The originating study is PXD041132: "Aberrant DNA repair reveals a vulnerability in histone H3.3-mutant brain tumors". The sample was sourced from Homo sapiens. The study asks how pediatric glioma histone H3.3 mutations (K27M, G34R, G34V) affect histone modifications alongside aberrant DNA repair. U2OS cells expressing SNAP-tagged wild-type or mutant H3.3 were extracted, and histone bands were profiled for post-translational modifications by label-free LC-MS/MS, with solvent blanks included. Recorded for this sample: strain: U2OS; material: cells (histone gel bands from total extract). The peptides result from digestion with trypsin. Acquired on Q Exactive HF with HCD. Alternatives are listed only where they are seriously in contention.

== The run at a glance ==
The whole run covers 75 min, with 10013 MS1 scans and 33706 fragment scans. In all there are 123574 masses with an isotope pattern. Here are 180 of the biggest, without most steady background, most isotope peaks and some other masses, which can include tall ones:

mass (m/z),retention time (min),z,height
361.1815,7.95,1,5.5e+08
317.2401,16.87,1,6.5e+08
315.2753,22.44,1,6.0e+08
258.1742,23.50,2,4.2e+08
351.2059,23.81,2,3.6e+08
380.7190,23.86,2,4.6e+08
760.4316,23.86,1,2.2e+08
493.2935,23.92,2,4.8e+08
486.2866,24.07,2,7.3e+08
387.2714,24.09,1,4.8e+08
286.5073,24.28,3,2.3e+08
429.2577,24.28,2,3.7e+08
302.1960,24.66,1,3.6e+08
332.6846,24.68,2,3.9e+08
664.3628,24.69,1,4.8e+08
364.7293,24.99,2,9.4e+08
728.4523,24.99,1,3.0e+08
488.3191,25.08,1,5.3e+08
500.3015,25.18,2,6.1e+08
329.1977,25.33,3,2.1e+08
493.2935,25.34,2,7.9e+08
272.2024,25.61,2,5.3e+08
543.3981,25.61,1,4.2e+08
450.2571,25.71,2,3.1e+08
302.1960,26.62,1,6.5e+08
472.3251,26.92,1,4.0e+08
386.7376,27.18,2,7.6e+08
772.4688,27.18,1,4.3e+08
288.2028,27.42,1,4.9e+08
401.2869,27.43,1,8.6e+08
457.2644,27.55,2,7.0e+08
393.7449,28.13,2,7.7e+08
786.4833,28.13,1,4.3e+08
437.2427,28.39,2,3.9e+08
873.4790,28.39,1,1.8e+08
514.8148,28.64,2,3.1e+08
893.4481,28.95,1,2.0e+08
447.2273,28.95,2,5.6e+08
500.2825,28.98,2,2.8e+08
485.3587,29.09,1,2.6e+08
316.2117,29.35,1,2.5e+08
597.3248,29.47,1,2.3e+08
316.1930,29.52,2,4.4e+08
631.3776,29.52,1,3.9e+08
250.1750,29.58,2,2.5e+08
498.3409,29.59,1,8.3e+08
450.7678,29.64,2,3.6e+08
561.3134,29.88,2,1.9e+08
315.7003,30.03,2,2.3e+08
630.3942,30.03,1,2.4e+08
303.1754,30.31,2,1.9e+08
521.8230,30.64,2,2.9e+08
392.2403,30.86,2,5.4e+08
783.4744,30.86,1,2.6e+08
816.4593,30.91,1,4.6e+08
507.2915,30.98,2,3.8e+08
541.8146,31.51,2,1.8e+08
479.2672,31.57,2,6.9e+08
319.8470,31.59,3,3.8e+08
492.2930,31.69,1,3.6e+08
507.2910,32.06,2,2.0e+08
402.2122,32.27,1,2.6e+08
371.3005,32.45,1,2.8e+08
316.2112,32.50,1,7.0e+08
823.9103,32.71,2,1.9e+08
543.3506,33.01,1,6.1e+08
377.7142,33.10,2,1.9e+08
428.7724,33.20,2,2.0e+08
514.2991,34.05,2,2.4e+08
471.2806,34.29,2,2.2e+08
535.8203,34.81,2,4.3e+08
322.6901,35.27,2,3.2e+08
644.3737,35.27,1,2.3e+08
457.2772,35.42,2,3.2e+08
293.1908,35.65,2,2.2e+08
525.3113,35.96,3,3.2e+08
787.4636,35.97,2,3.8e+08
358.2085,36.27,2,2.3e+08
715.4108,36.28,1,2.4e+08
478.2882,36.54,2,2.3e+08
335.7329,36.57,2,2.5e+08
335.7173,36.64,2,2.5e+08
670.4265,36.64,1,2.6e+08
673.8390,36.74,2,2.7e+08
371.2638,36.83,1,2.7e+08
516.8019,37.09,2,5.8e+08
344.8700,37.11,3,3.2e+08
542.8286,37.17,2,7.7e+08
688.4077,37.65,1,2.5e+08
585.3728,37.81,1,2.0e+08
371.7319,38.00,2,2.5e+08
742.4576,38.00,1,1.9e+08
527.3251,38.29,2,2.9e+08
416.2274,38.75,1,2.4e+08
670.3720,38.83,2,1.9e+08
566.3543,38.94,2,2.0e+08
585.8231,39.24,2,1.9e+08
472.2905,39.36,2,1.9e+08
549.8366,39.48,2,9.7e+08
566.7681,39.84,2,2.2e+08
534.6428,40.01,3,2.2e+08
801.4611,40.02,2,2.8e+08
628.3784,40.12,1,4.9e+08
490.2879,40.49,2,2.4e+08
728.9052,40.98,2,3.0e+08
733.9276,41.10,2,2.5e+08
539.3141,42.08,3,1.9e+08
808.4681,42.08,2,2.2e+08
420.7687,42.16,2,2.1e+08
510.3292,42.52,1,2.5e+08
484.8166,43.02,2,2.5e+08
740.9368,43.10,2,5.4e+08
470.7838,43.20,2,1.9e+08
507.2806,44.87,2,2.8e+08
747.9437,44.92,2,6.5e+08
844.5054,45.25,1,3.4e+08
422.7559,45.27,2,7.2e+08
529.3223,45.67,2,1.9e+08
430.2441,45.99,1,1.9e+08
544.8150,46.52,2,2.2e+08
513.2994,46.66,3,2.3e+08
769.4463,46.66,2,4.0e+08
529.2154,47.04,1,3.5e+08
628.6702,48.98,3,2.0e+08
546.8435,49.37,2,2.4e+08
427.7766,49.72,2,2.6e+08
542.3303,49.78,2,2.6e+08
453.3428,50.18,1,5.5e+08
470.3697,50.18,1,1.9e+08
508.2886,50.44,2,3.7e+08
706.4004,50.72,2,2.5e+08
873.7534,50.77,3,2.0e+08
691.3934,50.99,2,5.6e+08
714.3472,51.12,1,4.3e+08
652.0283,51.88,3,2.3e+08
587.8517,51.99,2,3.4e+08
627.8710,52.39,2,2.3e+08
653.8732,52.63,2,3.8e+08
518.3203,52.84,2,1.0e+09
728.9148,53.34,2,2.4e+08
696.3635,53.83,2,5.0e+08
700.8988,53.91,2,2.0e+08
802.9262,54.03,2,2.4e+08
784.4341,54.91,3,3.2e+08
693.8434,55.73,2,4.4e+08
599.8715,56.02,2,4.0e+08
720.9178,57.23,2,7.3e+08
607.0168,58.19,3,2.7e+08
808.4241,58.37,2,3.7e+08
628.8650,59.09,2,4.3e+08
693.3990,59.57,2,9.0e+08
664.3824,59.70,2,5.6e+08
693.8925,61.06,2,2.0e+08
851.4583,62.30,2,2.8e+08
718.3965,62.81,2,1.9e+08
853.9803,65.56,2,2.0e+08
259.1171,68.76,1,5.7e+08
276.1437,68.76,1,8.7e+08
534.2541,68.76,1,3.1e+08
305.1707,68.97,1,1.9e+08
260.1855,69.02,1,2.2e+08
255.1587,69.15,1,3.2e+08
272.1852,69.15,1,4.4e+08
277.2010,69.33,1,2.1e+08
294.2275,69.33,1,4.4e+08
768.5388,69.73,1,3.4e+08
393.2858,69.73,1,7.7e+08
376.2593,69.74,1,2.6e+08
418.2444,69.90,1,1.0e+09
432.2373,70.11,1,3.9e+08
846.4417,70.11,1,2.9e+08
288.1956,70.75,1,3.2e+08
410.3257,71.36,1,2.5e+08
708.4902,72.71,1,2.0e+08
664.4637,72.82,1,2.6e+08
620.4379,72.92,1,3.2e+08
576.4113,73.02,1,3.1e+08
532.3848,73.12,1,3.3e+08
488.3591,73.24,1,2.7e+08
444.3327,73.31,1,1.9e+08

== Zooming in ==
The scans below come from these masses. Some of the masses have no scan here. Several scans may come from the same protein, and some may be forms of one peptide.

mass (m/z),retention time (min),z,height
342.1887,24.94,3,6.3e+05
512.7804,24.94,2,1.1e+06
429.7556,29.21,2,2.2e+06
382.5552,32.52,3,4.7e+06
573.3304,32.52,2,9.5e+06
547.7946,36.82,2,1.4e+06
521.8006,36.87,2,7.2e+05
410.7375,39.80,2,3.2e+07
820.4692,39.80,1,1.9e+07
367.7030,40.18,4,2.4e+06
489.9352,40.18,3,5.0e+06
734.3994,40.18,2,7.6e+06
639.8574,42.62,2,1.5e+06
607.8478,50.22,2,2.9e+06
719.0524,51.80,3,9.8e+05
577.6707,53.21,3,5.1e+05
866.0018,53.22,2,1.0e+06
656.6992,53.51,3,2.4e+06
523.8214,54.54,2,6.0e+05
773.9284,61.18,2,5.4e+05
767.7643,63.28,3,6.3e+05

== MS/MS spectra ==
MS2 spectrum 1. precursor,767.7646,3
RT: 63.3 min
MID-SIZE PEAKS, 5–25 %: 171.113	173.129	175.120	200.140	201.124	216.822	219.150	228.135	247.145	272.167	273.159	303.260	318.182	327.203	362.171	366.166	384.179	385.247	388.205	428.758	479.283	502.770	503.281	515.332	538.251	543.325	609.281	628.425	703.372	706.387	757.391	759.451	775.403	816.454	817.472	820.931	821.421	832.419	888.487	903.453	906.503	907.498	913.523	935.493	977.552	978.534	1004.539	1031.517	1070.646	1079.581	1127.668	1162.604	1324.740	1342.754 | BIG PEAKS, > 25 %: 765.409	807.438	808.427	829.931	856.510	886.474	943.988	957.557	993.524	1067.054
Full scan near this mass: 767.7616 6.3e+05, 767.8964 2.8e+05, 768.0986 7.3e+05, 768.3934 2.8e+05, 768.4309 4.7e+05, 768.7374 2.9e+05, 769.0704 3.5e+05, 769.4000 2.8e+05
Suggested sequence: TVK(lac)SVGMIAGGTGITPMLQVIR [favoured, 70%]
Fragment assignments:
173.129 a2+
175.120 y1+
201.124 b2+
388.205 b7++
428.758 y7++
479.283 y8++
515.332 y4+
757.391 b7-H2O+
759.451 y6+
775.403 b7+
856.510 y7+
888.487 b8+
907.498 y18++
957.557 y8+
1070.646 y9+
1127.668 y10+
1324.740 y13-H2O+
1342.754 y13+

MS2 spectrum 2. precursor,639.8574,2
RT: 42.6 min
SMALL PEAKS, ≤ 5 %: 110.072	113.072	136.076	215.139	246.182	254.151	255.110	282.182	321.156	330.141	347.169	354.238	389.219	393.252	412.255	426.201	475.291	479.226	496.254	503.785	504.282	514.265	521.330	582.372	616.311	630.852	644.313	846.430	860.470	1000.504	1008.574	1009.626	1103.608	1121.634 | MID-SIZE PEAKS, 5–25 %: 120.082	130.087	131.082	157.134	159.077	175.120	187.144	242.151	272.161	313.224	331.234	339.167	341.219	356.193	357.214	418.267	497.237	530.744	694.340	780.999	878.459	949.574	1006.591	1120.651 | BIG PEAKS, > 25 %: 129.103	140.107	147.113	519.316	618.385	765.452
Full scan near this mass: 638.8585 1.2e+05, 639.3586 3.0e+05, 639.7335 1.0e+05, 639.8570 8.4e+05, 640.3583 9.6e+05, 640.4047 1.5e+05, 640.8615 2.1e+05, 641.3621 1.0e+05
Suggested sequence: ASNGK(prop)FVTSK(prop)K [probable, 90%]
Fragment assignments:
120.082 imm(F)
129.103 y1-H2O+
130.087 y1-NH3+
131.082 a2+
147.113 y1+
159.077 b2+
242.151 int. GK(prop)
254.151 int. SK(prop)-H2O
255.110 b3-H2O+
272.161 int. SK(prop)
313.224 y2-H2O+
330.141 b4+
331.234 y2+
356.193 int. NGK(prop)
389.219 int. GK(prop)F
418.267 y3+
475.291 y7++
496.254 b5-H2O+
497.237 b5-NH3+
514.265 b5+
519.316 y4+
618.385 y5+
630.852 prec-H2O++
765.452 y6+
949.574 y7+
1006.591 y8+
1103.608 y9-NH3+

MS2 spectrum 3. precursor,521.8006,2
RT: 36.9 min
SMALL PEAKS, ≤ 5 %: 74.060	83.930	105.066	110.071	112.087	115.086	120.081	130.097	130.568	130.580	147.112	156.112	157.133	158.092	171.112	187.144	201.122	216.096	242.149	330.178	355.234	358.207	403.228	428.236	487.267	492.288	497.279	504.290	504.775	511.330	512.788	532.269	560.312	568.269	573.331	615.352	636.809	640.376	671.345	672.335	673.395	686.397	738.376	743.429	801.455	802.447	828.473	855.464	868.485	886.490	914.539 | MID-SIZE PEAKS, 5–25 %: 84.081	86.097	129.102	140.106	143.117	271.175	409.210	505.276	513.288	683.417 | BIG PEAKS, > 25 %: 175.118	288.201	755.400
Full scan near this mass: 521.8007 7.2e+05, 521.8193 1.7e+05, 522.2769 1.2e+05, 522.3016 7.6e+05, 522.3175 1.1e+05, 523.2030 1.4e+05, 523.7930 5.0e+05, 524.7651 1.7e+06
Suggested sequence: GLK(prop)REDLR [probable, 90%]
Fragment assignments:
86.097 imm(L/I)
112.087 imm(R-NH3)
143.117 a2+
158.092 y1-NH3+
171.112 b2+
175.118 y1+
271.175 y2-NH3+
288.201 y2+
355.234 b3+
403.228 y3+
428.236 y6-NH3++
511.330 b4+
513.288 prec-NH3++
532.269 y4+
640.376 b5+
671.345 y5-NH3+
738.376 b6-NH3+
755.400 b6+
855.464 y6-NH3+
868.485 b7+

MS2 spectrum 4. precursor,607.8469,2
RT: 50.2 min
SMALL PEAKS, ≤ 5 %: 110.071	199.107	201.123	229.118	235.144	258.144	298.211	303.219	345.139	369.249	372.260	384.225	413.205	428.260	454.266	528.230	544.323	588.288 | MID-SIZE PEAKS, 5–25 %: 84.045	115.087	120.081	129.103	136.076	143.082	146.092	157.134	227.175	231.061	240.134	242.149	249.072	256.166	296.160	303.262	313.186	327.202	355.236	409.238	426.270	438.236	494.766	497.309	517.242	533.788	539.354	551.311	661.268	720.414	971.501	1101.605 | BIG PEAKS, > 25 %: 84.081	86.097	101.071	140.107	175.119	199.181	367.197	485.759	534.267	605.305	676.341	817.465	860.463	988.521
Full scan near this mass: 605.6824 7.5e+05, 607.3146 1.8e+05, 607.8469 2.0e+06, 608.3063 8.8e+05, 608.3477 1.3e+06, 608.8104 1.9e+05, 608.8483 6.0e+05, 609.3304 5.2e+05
Suggested sequence: ILQK(prop)AAPFDR [probable, 90%]
Fragment assignments:
84.045 imm(Q-NH3)
86.097 imm(L/I)
101.071 imm(Q)
115.087 int. AA-CO
120.081 imm(F)
143.082 int. AA
175.119 y1+
199.181 a2+
227.175 b2+
240.134 int. AAP
242.149 int. LQ
256.166 int. K(prop)A
313.186 int. QK(prop)
327.202 int. K(prop)AA
355.236 b3+
384.225 int. QK(prop)A
426.270 int. LQK(prop)
485.759 y8-H2O++
494.766 y8++
497.309 int. LQK(prop)A
517.242 y4-NH3+
534.267 y4+
539.354 b4+
551.311 y9++
605.305 y5+
676.341 y6+
860.463 y7+
971.501 y8-NH3+
988.521 y8+
1101.605 y9+

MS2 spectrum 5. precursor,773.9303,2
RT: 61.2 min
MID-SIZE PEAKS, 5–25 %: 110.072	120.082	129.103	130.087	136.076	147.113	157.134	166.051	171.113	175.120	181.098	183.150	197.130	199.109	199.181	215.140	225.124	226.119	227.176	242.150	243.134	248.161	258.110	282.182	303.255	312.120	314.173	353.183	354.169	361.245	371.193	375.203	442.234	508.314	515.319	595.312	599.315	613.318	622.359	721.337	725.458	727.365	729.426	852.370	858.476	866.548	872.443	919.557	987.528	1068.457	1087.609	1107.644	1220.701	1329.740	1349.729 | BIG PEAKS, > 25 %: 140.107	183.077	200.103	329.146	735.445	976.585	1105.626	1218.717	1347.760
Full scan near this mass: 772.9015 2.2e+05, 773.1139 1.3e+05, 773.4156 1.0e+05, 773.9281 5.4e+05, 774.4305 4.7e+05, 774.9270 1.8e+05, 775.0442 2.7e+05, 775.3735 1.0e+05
Suggested sequence: AQELEGK(prop)LNFLTK [probable, 90%]
Fragment assignments:
120.082 imm(F)
129.103 y1-H2O+
130.087 y1-NH3+
147.113 y1+
183.077 b2-NH3+
197.130 int. LT-H2O
200.103 b2+
215.140 int. LT
225.124 int. EL-H2O
242.150 int. GK(prop)
243.134 int. EL
248.161 y2+
258.110 int. QE
312.120 b3-NH3+
329.146 b3+
353.183 int. QEL-H2O
361.245 y3+
371.193 int. QEL
375.203 int. LNF
442.234 b4+
508.314 y4+
622.359 y5+
735.445 y6+
919.557 y7+
976.585 y8+
1087.609 y9-H2O+
1105.626 y9+
1218.717 y10+
1329.740 y11-H2O+
1347.760 y11+

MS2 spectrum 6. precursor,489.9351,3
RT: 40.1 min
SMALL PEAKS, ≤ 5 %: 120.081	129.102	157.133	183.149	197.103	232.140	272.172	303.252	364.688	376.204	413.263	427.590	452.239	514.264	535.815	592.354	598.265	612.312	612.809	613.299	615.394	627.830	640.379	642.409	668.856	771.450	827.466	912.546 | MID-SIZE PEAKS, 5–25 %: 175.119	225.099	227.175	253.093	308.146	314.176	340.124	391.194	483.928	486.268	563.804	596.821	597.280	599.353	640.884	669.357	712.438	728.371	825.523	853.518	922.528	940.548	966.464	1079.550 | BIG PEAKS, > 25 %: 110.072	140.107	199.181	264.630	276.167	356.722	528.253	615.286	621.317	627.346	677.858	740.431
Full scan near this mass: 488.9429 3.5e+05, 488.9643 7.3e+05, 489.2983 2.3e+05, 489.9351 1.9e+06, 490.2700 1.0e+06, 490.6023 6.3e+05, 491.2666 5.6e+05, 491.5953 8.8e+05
Suggested sequence: LIDREIISHDTR [secure, 99%]
Fragment assignments:
110.072 imm(H)
175.119 y1+
197.103 int. SH-CO
199.181 a2+
225.099 int. SH
227.175 b2+
253.093 int. HD
264.630 y4++
276.167 y2+
308.146 y5++
314.176 b5++
340.124 int. SHD
364.688 y6++
376.204 y9+++
391.194 y3+
452.239 y11+++
483.928 prec-H2O+++
514.264 int. IDRE
528.253 y4+
563.804 y9++
596.821 b10++
597.280 y5-H2O+
598.265 y5-NH3+
599.353 a5+
612.312 y10-H2O++
612.809 y10-NH3++
615.286 y5+
621.317 y10++
627.346 b5+
668.856 y11-H2O++
669.357 y11-H2O++ isotope
677.858 y11++
712.438 a6+
728.371 y6+
740.431 b6+
825.523 a7+
853.518 b7+
912.546 a8+
940.548 b8+

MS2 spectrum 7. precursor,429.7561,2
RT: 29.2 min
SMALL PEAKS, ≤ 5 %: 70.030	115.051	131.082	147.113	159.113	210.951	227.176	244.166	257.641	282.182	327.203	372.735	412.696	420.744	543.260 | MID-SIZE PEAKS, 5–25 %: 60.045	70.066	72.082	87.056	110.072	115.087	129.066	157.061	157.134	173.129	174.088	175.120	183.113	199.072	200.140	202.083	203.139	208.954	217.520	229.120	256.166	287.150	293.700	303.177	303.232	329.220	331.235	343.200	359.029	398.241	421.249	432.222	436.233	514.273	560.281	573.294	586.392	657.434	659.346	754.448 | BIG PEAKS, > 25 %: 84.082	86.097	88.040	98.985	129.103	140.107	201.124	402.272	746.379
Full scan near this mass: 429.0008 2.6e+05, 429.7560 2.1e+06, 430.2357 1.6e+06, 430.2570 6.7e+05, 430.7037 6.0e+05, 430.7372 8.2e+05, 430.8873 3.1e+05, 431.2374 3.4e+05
Suggested sequence: NSAK(prop)AK(prop)K [favoured, 80%]; or NSAK(prop)AKK(prop) [outside chance, 10%]
The peaks do not settle the modification site.
Fragment assignments (top candidate):
60.045 imm(S)
84.082 imm(K-NH3)
87.056 a1+
129.103 y1-H2O+
147.113 y1+
174.088 a2+
202.083 b2+
293.700 y4++
327.203 int. AK(prop)A
329.220 y5++
331.235 y2+
343.200 int. SAK(prop)
372.735 y6++
402.272 y3+
421.249 prec-NH3++
586.392 y4+
657.434 y5+

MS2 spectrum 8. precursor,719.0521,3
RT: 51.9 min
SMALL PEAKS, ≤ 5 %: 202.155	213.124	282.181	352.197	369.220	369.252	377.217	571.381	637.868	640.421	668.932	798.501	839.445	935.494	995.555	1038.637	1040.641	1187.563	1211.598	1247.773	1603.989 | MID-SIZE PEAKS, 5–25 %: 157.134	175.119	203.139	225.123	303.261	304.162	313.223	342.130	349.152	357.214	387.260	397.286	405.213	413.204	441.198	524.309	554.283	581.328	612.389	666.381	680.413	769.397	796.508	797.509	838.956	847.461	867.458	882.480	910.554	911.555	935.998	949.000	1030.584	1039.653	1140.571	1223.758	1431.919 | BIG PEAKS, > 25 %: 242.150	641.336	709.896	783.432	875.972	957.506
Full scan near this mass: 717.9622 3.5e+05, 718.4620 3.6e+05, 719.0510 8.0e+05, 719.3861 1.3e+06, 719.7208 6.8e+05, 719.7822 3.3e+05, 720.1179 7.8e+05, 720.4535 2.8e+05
Suggested sequence: GK(prop)YGQFSGLNPGGRPITPPR [probable, 90%]
Fragment assignments:
175.119 y1+
225.123 b2-NH3+
242.150 b2+
349.152 int. YGQ
352.197 y3-NH3+
377.217 a3+
405.213 b3+
524.309 y10++
581.328 y11++
637.868 y12++
666.381 y13++
680.413 y6+
709.896 y14++
783.432 y15++
838.956 y16-NH3++
847.461 y16++
867.458 y17-NH3++
875.972 y17++
949.000 y18-NH3++
957.506 y18++
1030.584 y10-NH3+

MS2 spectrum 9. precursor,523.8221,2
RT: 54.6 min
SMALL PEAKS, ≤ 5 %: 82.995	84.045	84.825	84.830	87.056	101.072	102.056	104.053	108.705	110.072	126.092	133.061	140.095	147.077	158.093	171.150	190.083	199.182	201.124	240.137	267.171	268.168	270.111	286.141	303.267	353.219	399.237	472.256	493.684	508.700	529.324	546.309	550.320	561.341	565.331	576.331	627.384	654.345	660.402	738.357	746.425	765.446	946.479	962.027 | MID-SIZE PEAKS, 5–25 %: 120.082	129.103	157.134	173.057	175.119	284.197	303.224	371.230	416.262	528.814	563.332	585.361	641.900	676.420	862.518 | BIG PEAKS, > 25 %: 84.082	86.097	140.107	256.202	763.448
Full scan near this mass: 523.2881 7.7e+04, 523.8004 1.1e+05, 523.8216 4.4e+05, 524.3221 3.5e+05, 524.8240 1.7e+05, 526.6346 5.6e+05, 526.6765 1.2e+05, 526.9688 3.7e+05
Suggested sequence: K(prop)VSLFGK(prop)R [probable, 85%]
Fragment assignments:
86.097 imm(L/I)
120.082 imm(F)
157.134 a1+
158.093 y1-NH3+
175.119 y1+
201.124 int. SL
256.202 a2+
267.171 b2-NH3+
284.197 b2+
353.219 b3-H2O+
371.230 b3+
399.237 y3-NH3+
416.262 y3+
546.309 y4-NH3+
563.332 y4+
676.420 y5+
746.425 y6-NH3+
763.448 y6+
862.518 y7+

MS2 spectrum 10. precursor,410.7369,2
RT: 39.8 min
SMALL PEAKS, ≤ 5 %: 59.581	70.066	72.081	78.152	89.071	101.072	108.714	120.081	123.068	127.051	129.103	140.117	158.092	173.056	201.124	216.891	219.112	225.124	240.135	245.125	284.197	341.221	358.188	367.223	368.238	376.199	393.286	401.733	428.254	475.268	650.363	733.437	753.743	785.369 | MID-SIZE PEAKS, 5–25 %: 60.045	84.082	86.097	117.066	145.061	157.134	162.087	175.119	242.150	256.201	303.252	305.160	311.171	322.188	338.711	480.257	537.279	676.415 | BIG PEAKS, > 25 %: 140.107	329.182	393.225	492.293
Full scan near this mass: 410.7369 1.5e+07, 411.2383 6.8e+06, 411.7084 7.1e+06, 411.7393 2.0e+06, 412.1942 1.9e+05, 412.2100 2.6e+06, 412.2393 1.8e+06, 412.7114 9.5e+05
Suggested sequence: SGK(prop)VAFR [probable, 90%]
Fragment assignments:
60.045 a1+
72.081 imm(V)
117.066 a2+
120.081 imm(F)
127.051 b2-H2O+
145.061 b2+
158.092 y1-NH3+
175.119 y1+
219.112 int. AF
242.150 int. GK(prop)
256.201 int. K(prop)V-CO
284.197 int. K(prop)V
305.160 y2-NH3+
311.171 b3-H2O+
322.188 y2+
329.182 b3+
338.711 y5++
341.221 int. GK(prop)V
367.223 y6++
376.199 y3-NH3+
393.225 y3+
401.733 prec-H2O++
428.254 b4+
475.268 y4-NH3+
492.293 y4+
676.415 y5+
733.437 y6+

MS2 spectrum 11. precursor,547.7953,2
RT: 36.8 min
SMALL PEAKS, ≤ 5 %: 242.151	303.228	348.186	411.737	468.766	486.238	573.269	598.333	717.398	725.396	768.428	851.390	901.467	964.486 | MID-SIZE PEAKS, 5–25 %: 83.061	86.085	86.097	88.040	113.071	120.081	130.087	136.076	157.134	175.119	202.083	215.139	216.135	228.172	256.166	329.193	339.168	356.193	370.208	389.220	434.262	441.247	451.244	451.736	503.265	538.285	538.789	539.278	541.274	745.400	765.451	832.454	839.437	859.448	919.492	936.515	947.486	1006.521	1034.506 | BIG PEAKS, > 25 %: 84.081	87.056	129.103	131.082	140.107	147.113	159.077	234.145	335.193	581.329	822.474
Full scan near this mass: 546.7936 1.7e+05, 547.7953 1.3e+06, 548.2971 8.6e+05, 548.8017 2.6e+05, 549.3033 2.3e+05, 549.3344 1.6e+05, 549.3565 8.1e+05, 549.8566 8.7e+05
Relative to scan 2, the neutral mass is about 184.12 Da lighter. Recurring here: scan 2's b2+ and y1+. Moved by the same mass: scan 2's y3+ to 234.145 (y2+ here), y4+ to 335.193 (y3+ here), y5+ to 434.262 (y4+ here), y6+ to 581.329 (y5+ here), y7+ to 765.451 (y6+ here).
Suggested sequence: ASNGK(prop)FVTSK [probable, 90%]
Fragment assignments:
84.081 imm(K-NH3)
87.056 imm(N)
120.081 imm(F)
129.103 y1-H2O+
130.087 y1-NH3+
131.082 a2+
147.113 y1+
159.077 b2+
202.083 int. SN
216.135 y2-H2O+
234.145 y2+
242.151 int. GK(prop)
335.193 y3+
356.193 int. NGK(prop)
389.220 int. GK(prop)F
411.737 y7++
434.262 y4+
468.766 y8++
503.265 int. NGK(prop)F
538.789 prec-H2O++
539.278 prec-NH3++
581.329 y5+
765.451 y6+
822.474 y7+
919.492 y8-NH3+
936.515 y8+
1006.521 y9-NH3+

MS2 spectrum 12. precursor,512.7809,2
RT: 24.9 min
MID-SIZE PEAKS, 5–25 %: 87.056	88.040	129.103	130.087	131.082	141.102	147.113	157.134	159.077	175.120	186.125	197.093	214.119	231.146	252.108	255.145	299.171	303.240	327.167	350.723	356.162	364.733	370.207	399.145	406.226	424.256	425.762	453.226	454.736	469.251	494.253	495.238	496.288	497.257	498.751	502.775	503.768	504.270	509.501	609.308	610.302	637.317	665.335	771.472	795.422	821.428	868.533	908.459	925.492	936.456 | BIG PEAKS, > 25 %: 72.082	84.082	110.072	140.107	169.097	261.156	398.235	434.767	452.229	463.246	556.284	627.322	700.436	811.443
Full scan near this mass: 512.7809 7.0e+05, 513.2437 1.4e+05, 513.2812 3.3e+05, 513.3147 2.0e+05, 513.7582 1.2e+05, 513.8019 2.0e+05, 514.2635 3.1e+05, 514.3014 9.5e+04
Suggested sequence: VNK(prop)ASAHNK [probable, 90%]
Fragment assignments:
72.082 imm(V)
84.082 imm(K-NH3)
87.056 imm(N)
110.072 imm(H)
129.103 y1-H2O+
130.087 y1-NH3+
131.082 int. AS-CO
147.113 y1+
159.077 int. AS
186.125 a2+
197.093 b2-NH3+
214.119 b2+
252.108 int. HN
261.156 y2+
299.171 int. NK(prop)
370.207 int. NK(prop)A
406.226 y7++
452.229 y4-NH3+
454.736 y8-NH3++
463.246 y8++
469.251 y4+
504.270 prec-NH3++
556.284 y5+
609.308 y6-H2O+
627.322 y6+
811.443 y7+
908.459 y8-NH3+
925.492 y8+

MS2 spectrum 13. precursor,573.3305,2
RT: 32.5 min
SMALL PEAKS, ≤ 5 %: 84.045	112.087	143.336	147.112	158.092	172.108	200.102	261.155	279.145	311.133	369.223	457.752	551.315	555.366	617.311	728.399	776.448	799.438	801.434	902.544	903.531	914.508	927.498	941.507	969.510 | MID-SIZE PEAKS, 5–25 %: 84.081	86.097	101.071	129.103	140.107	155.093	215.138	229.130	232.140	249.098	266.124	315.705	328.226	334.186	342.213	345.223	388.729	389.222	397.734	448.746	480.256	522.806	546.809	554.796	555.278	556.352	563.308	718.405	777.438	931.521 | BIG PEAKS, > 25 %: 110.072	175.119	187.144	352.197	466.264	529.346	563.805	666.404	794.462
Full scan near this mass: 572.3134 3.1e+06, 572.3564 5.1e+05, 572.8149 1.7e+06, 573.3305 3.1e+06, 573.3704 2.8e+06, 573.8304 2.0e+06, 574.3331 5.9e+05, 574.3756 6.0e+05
Suggested sequence: TLHQHK(prop)LGR [probable, 90%]
Fragment assignments:
84.045 imm(Q-NH3)
86.097 imm(L/I)
101.071 imm(Q)
110.072 imm(H)
112.087 imm(R-NH3)
158.092 y1-NH3+
175.119 y1+
187.144 a2+
215.138 b2+
232.140 y2+
266.124 int. HQ
334.186 b3-H2O+
345.223 y3+
352.197 b3+
389.222 y6-NH3++
397.734 y6++
457.752 y7-NH3++
466.264 y7++
480.256 b4+
522.806 y8++
529.346 y4+
617.311 b5+
666.404 y5+
777.438 y6-NH3+
794.462 y6+
801.434 b6+
931.521 y7+

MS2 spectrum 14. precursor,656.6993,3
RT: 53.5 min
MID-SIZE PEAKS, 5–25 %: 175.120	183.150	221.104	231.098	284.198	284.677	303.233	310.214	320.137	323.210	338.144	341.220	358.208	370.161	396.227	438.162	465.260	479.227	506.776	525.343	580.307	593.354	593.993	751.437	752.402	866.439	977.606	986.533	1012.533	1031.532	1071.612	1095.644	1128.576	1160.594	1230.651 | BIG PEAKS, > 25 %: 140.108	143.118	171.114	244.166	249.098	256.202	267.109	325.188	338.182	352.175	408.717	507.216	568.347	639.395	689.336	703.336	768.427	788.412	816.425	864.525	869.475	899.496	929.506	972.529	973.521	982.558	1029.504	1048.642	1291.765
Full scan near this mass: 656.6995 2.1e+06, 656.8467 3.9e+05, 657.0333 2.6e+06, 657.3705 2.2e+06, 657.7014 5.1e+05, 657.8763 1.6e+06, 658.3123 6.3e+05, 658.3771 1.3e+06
Suggested sequence: VAPEEHPILLTEAPLNPK [secure, 99%]
Fragment assignments:
143.118 a2+
171.114 b2+
244.166 y2+
284.677 y5++
325.188 int. PLN
358.208 y3+
396.227 int. APLN
568.347 y5+
768.427 y7+
869.475 y8+
899.496 y16++
982.558 y9+
986.533 b9+
1095.644 y10+

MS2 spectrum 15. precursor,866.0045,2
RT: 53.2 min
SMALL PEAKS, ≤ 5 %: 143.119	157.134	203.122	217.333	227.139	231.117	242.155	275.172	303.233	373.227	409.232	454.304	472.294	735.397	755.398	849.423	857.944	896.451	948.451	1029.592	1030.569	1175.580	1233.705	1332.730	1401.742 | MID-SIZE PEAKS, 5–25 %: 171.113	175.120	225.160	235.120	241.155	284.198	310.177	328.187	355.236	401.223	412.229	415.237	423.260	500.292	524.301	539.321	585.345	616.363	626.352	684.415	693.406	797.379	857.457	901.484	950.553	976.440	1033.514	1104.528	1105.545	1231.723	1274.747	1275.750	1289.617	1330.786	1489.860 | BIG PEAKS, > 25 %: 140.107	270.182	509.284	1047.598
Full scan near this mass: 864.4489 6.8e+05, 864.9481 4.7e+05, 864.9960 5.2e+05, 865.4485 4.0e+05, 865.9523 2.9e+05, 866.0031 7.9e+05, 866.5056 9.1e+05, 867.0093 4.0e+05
Suggested sequence: GLVMVK(prop)PGSIK(prop)PHQK [probable, 90%]
Fragment assignments:
143.119 a2+
171.113 b2+
203.122 int. VM-CO
231.117 int. VM
235.120 int. PH
270.182 b3+
275.172 y2+
284.198 int. VK(prop)
373.227 a4+
401.223 b4+
412.229 y3+
415.237 int. MVK(prop)
472.294 a5+
500.292 b5+
509.284 y4+
524.301 y9++
539.321 int. PGSIK(prop)
616.363 y10++
684.415 b6+
693.406 y5+
1029.592 y9-H2O+
1030.569 y9-NH3+
1047.598 y9+
1231.723 y10+
1330.786 y11+

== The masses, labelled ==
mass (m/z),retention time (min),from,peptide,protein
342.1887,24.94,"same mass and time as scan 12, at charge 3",VNK(prop)ASAHNK,SF3B4
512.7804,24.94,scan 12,VNK(prop)ASAHNK,SF3B4
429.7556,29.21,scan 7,NSAK(prop)AK(prop)K (site uncertain),PPP1CA (or a close relative)
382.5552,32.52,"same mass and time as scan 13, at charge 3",TLHQHK(prop)LGR,DDB2
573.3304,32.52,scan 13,TLHQHK(prop)LGR,DDB2
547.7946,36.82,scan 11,ASNGK(prop)FVTSK,FSCN1
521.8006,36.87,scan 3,GLK(prop)REDLR,TUFM
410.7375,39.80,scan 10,SGK(prop)VAFR,FSCN1
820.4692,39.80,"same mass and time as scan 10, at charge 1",SGK(prop)VAFR,FSCN1
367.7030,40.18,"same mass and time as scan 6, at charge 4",LIDREIISHDTR,CYB5R3
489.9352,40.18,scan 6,LIDREIISHDTR,CYB5R3
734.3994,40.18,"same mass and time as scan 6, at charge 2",LIDREIISHDTR,CYB5R3
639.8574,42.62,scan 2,ASNGK(prop)FVTSK(prop)K,FSCN1
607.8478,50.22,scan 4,ILQK(prop)AAPFDR,DDB2
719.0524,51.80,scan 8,GK(prop)YGQFSGLNPGGRPITPPR,PPP1CA
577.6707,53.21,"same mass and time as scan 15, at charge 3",GLVMVK(prop)PGSIK(prop)PHQK,TUFM
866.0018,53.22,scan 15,GLVMVK(prop)PGSIK(prop)PHQK,TUFM
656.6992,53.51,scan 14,VAPEEHPILLTEAPLNPK,POTEE (or a close relative)
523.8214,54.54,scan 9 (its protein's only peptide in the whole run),K(prop)VSLFGK(prop)R,NDC80 (rests on one peptide)
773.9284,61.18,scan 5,AQELEGK(prop)LNFLTK,APOL2
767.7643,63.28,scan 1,TVK(lac)SVGMIAGGTGITPMLQVIR (uncertain),"CYB5R3, if the peptide is right"

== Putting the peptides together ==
- Scans 2, 10 and 11: 3 peptides of Fascin (FSCN1, Q16658). These scans cover residues 218-224 and 349-359 of its 493 residues.
- Scans 3 and 15: 2 peptides of Elongation factor Tu, mitochondrial (TUFM, P49411). These scans cover residues 331-338 and 340-354 of its 455 residues.
- Scans 4 and 13: 2 peptides of DNA damage-binding protein 2 (DDB2, Q92466). These scans cover residues 72-80 and 103-112 of its 427 residues.
- Scans 7 and 8: 2 peptides of Serine/threonine-protein phosphatase PP1-alpha catalytic subunit (PPP1CA, P62136). These scans cover residues 304-330 of its 330 residues. 1 of the peptides could also come from a close relative.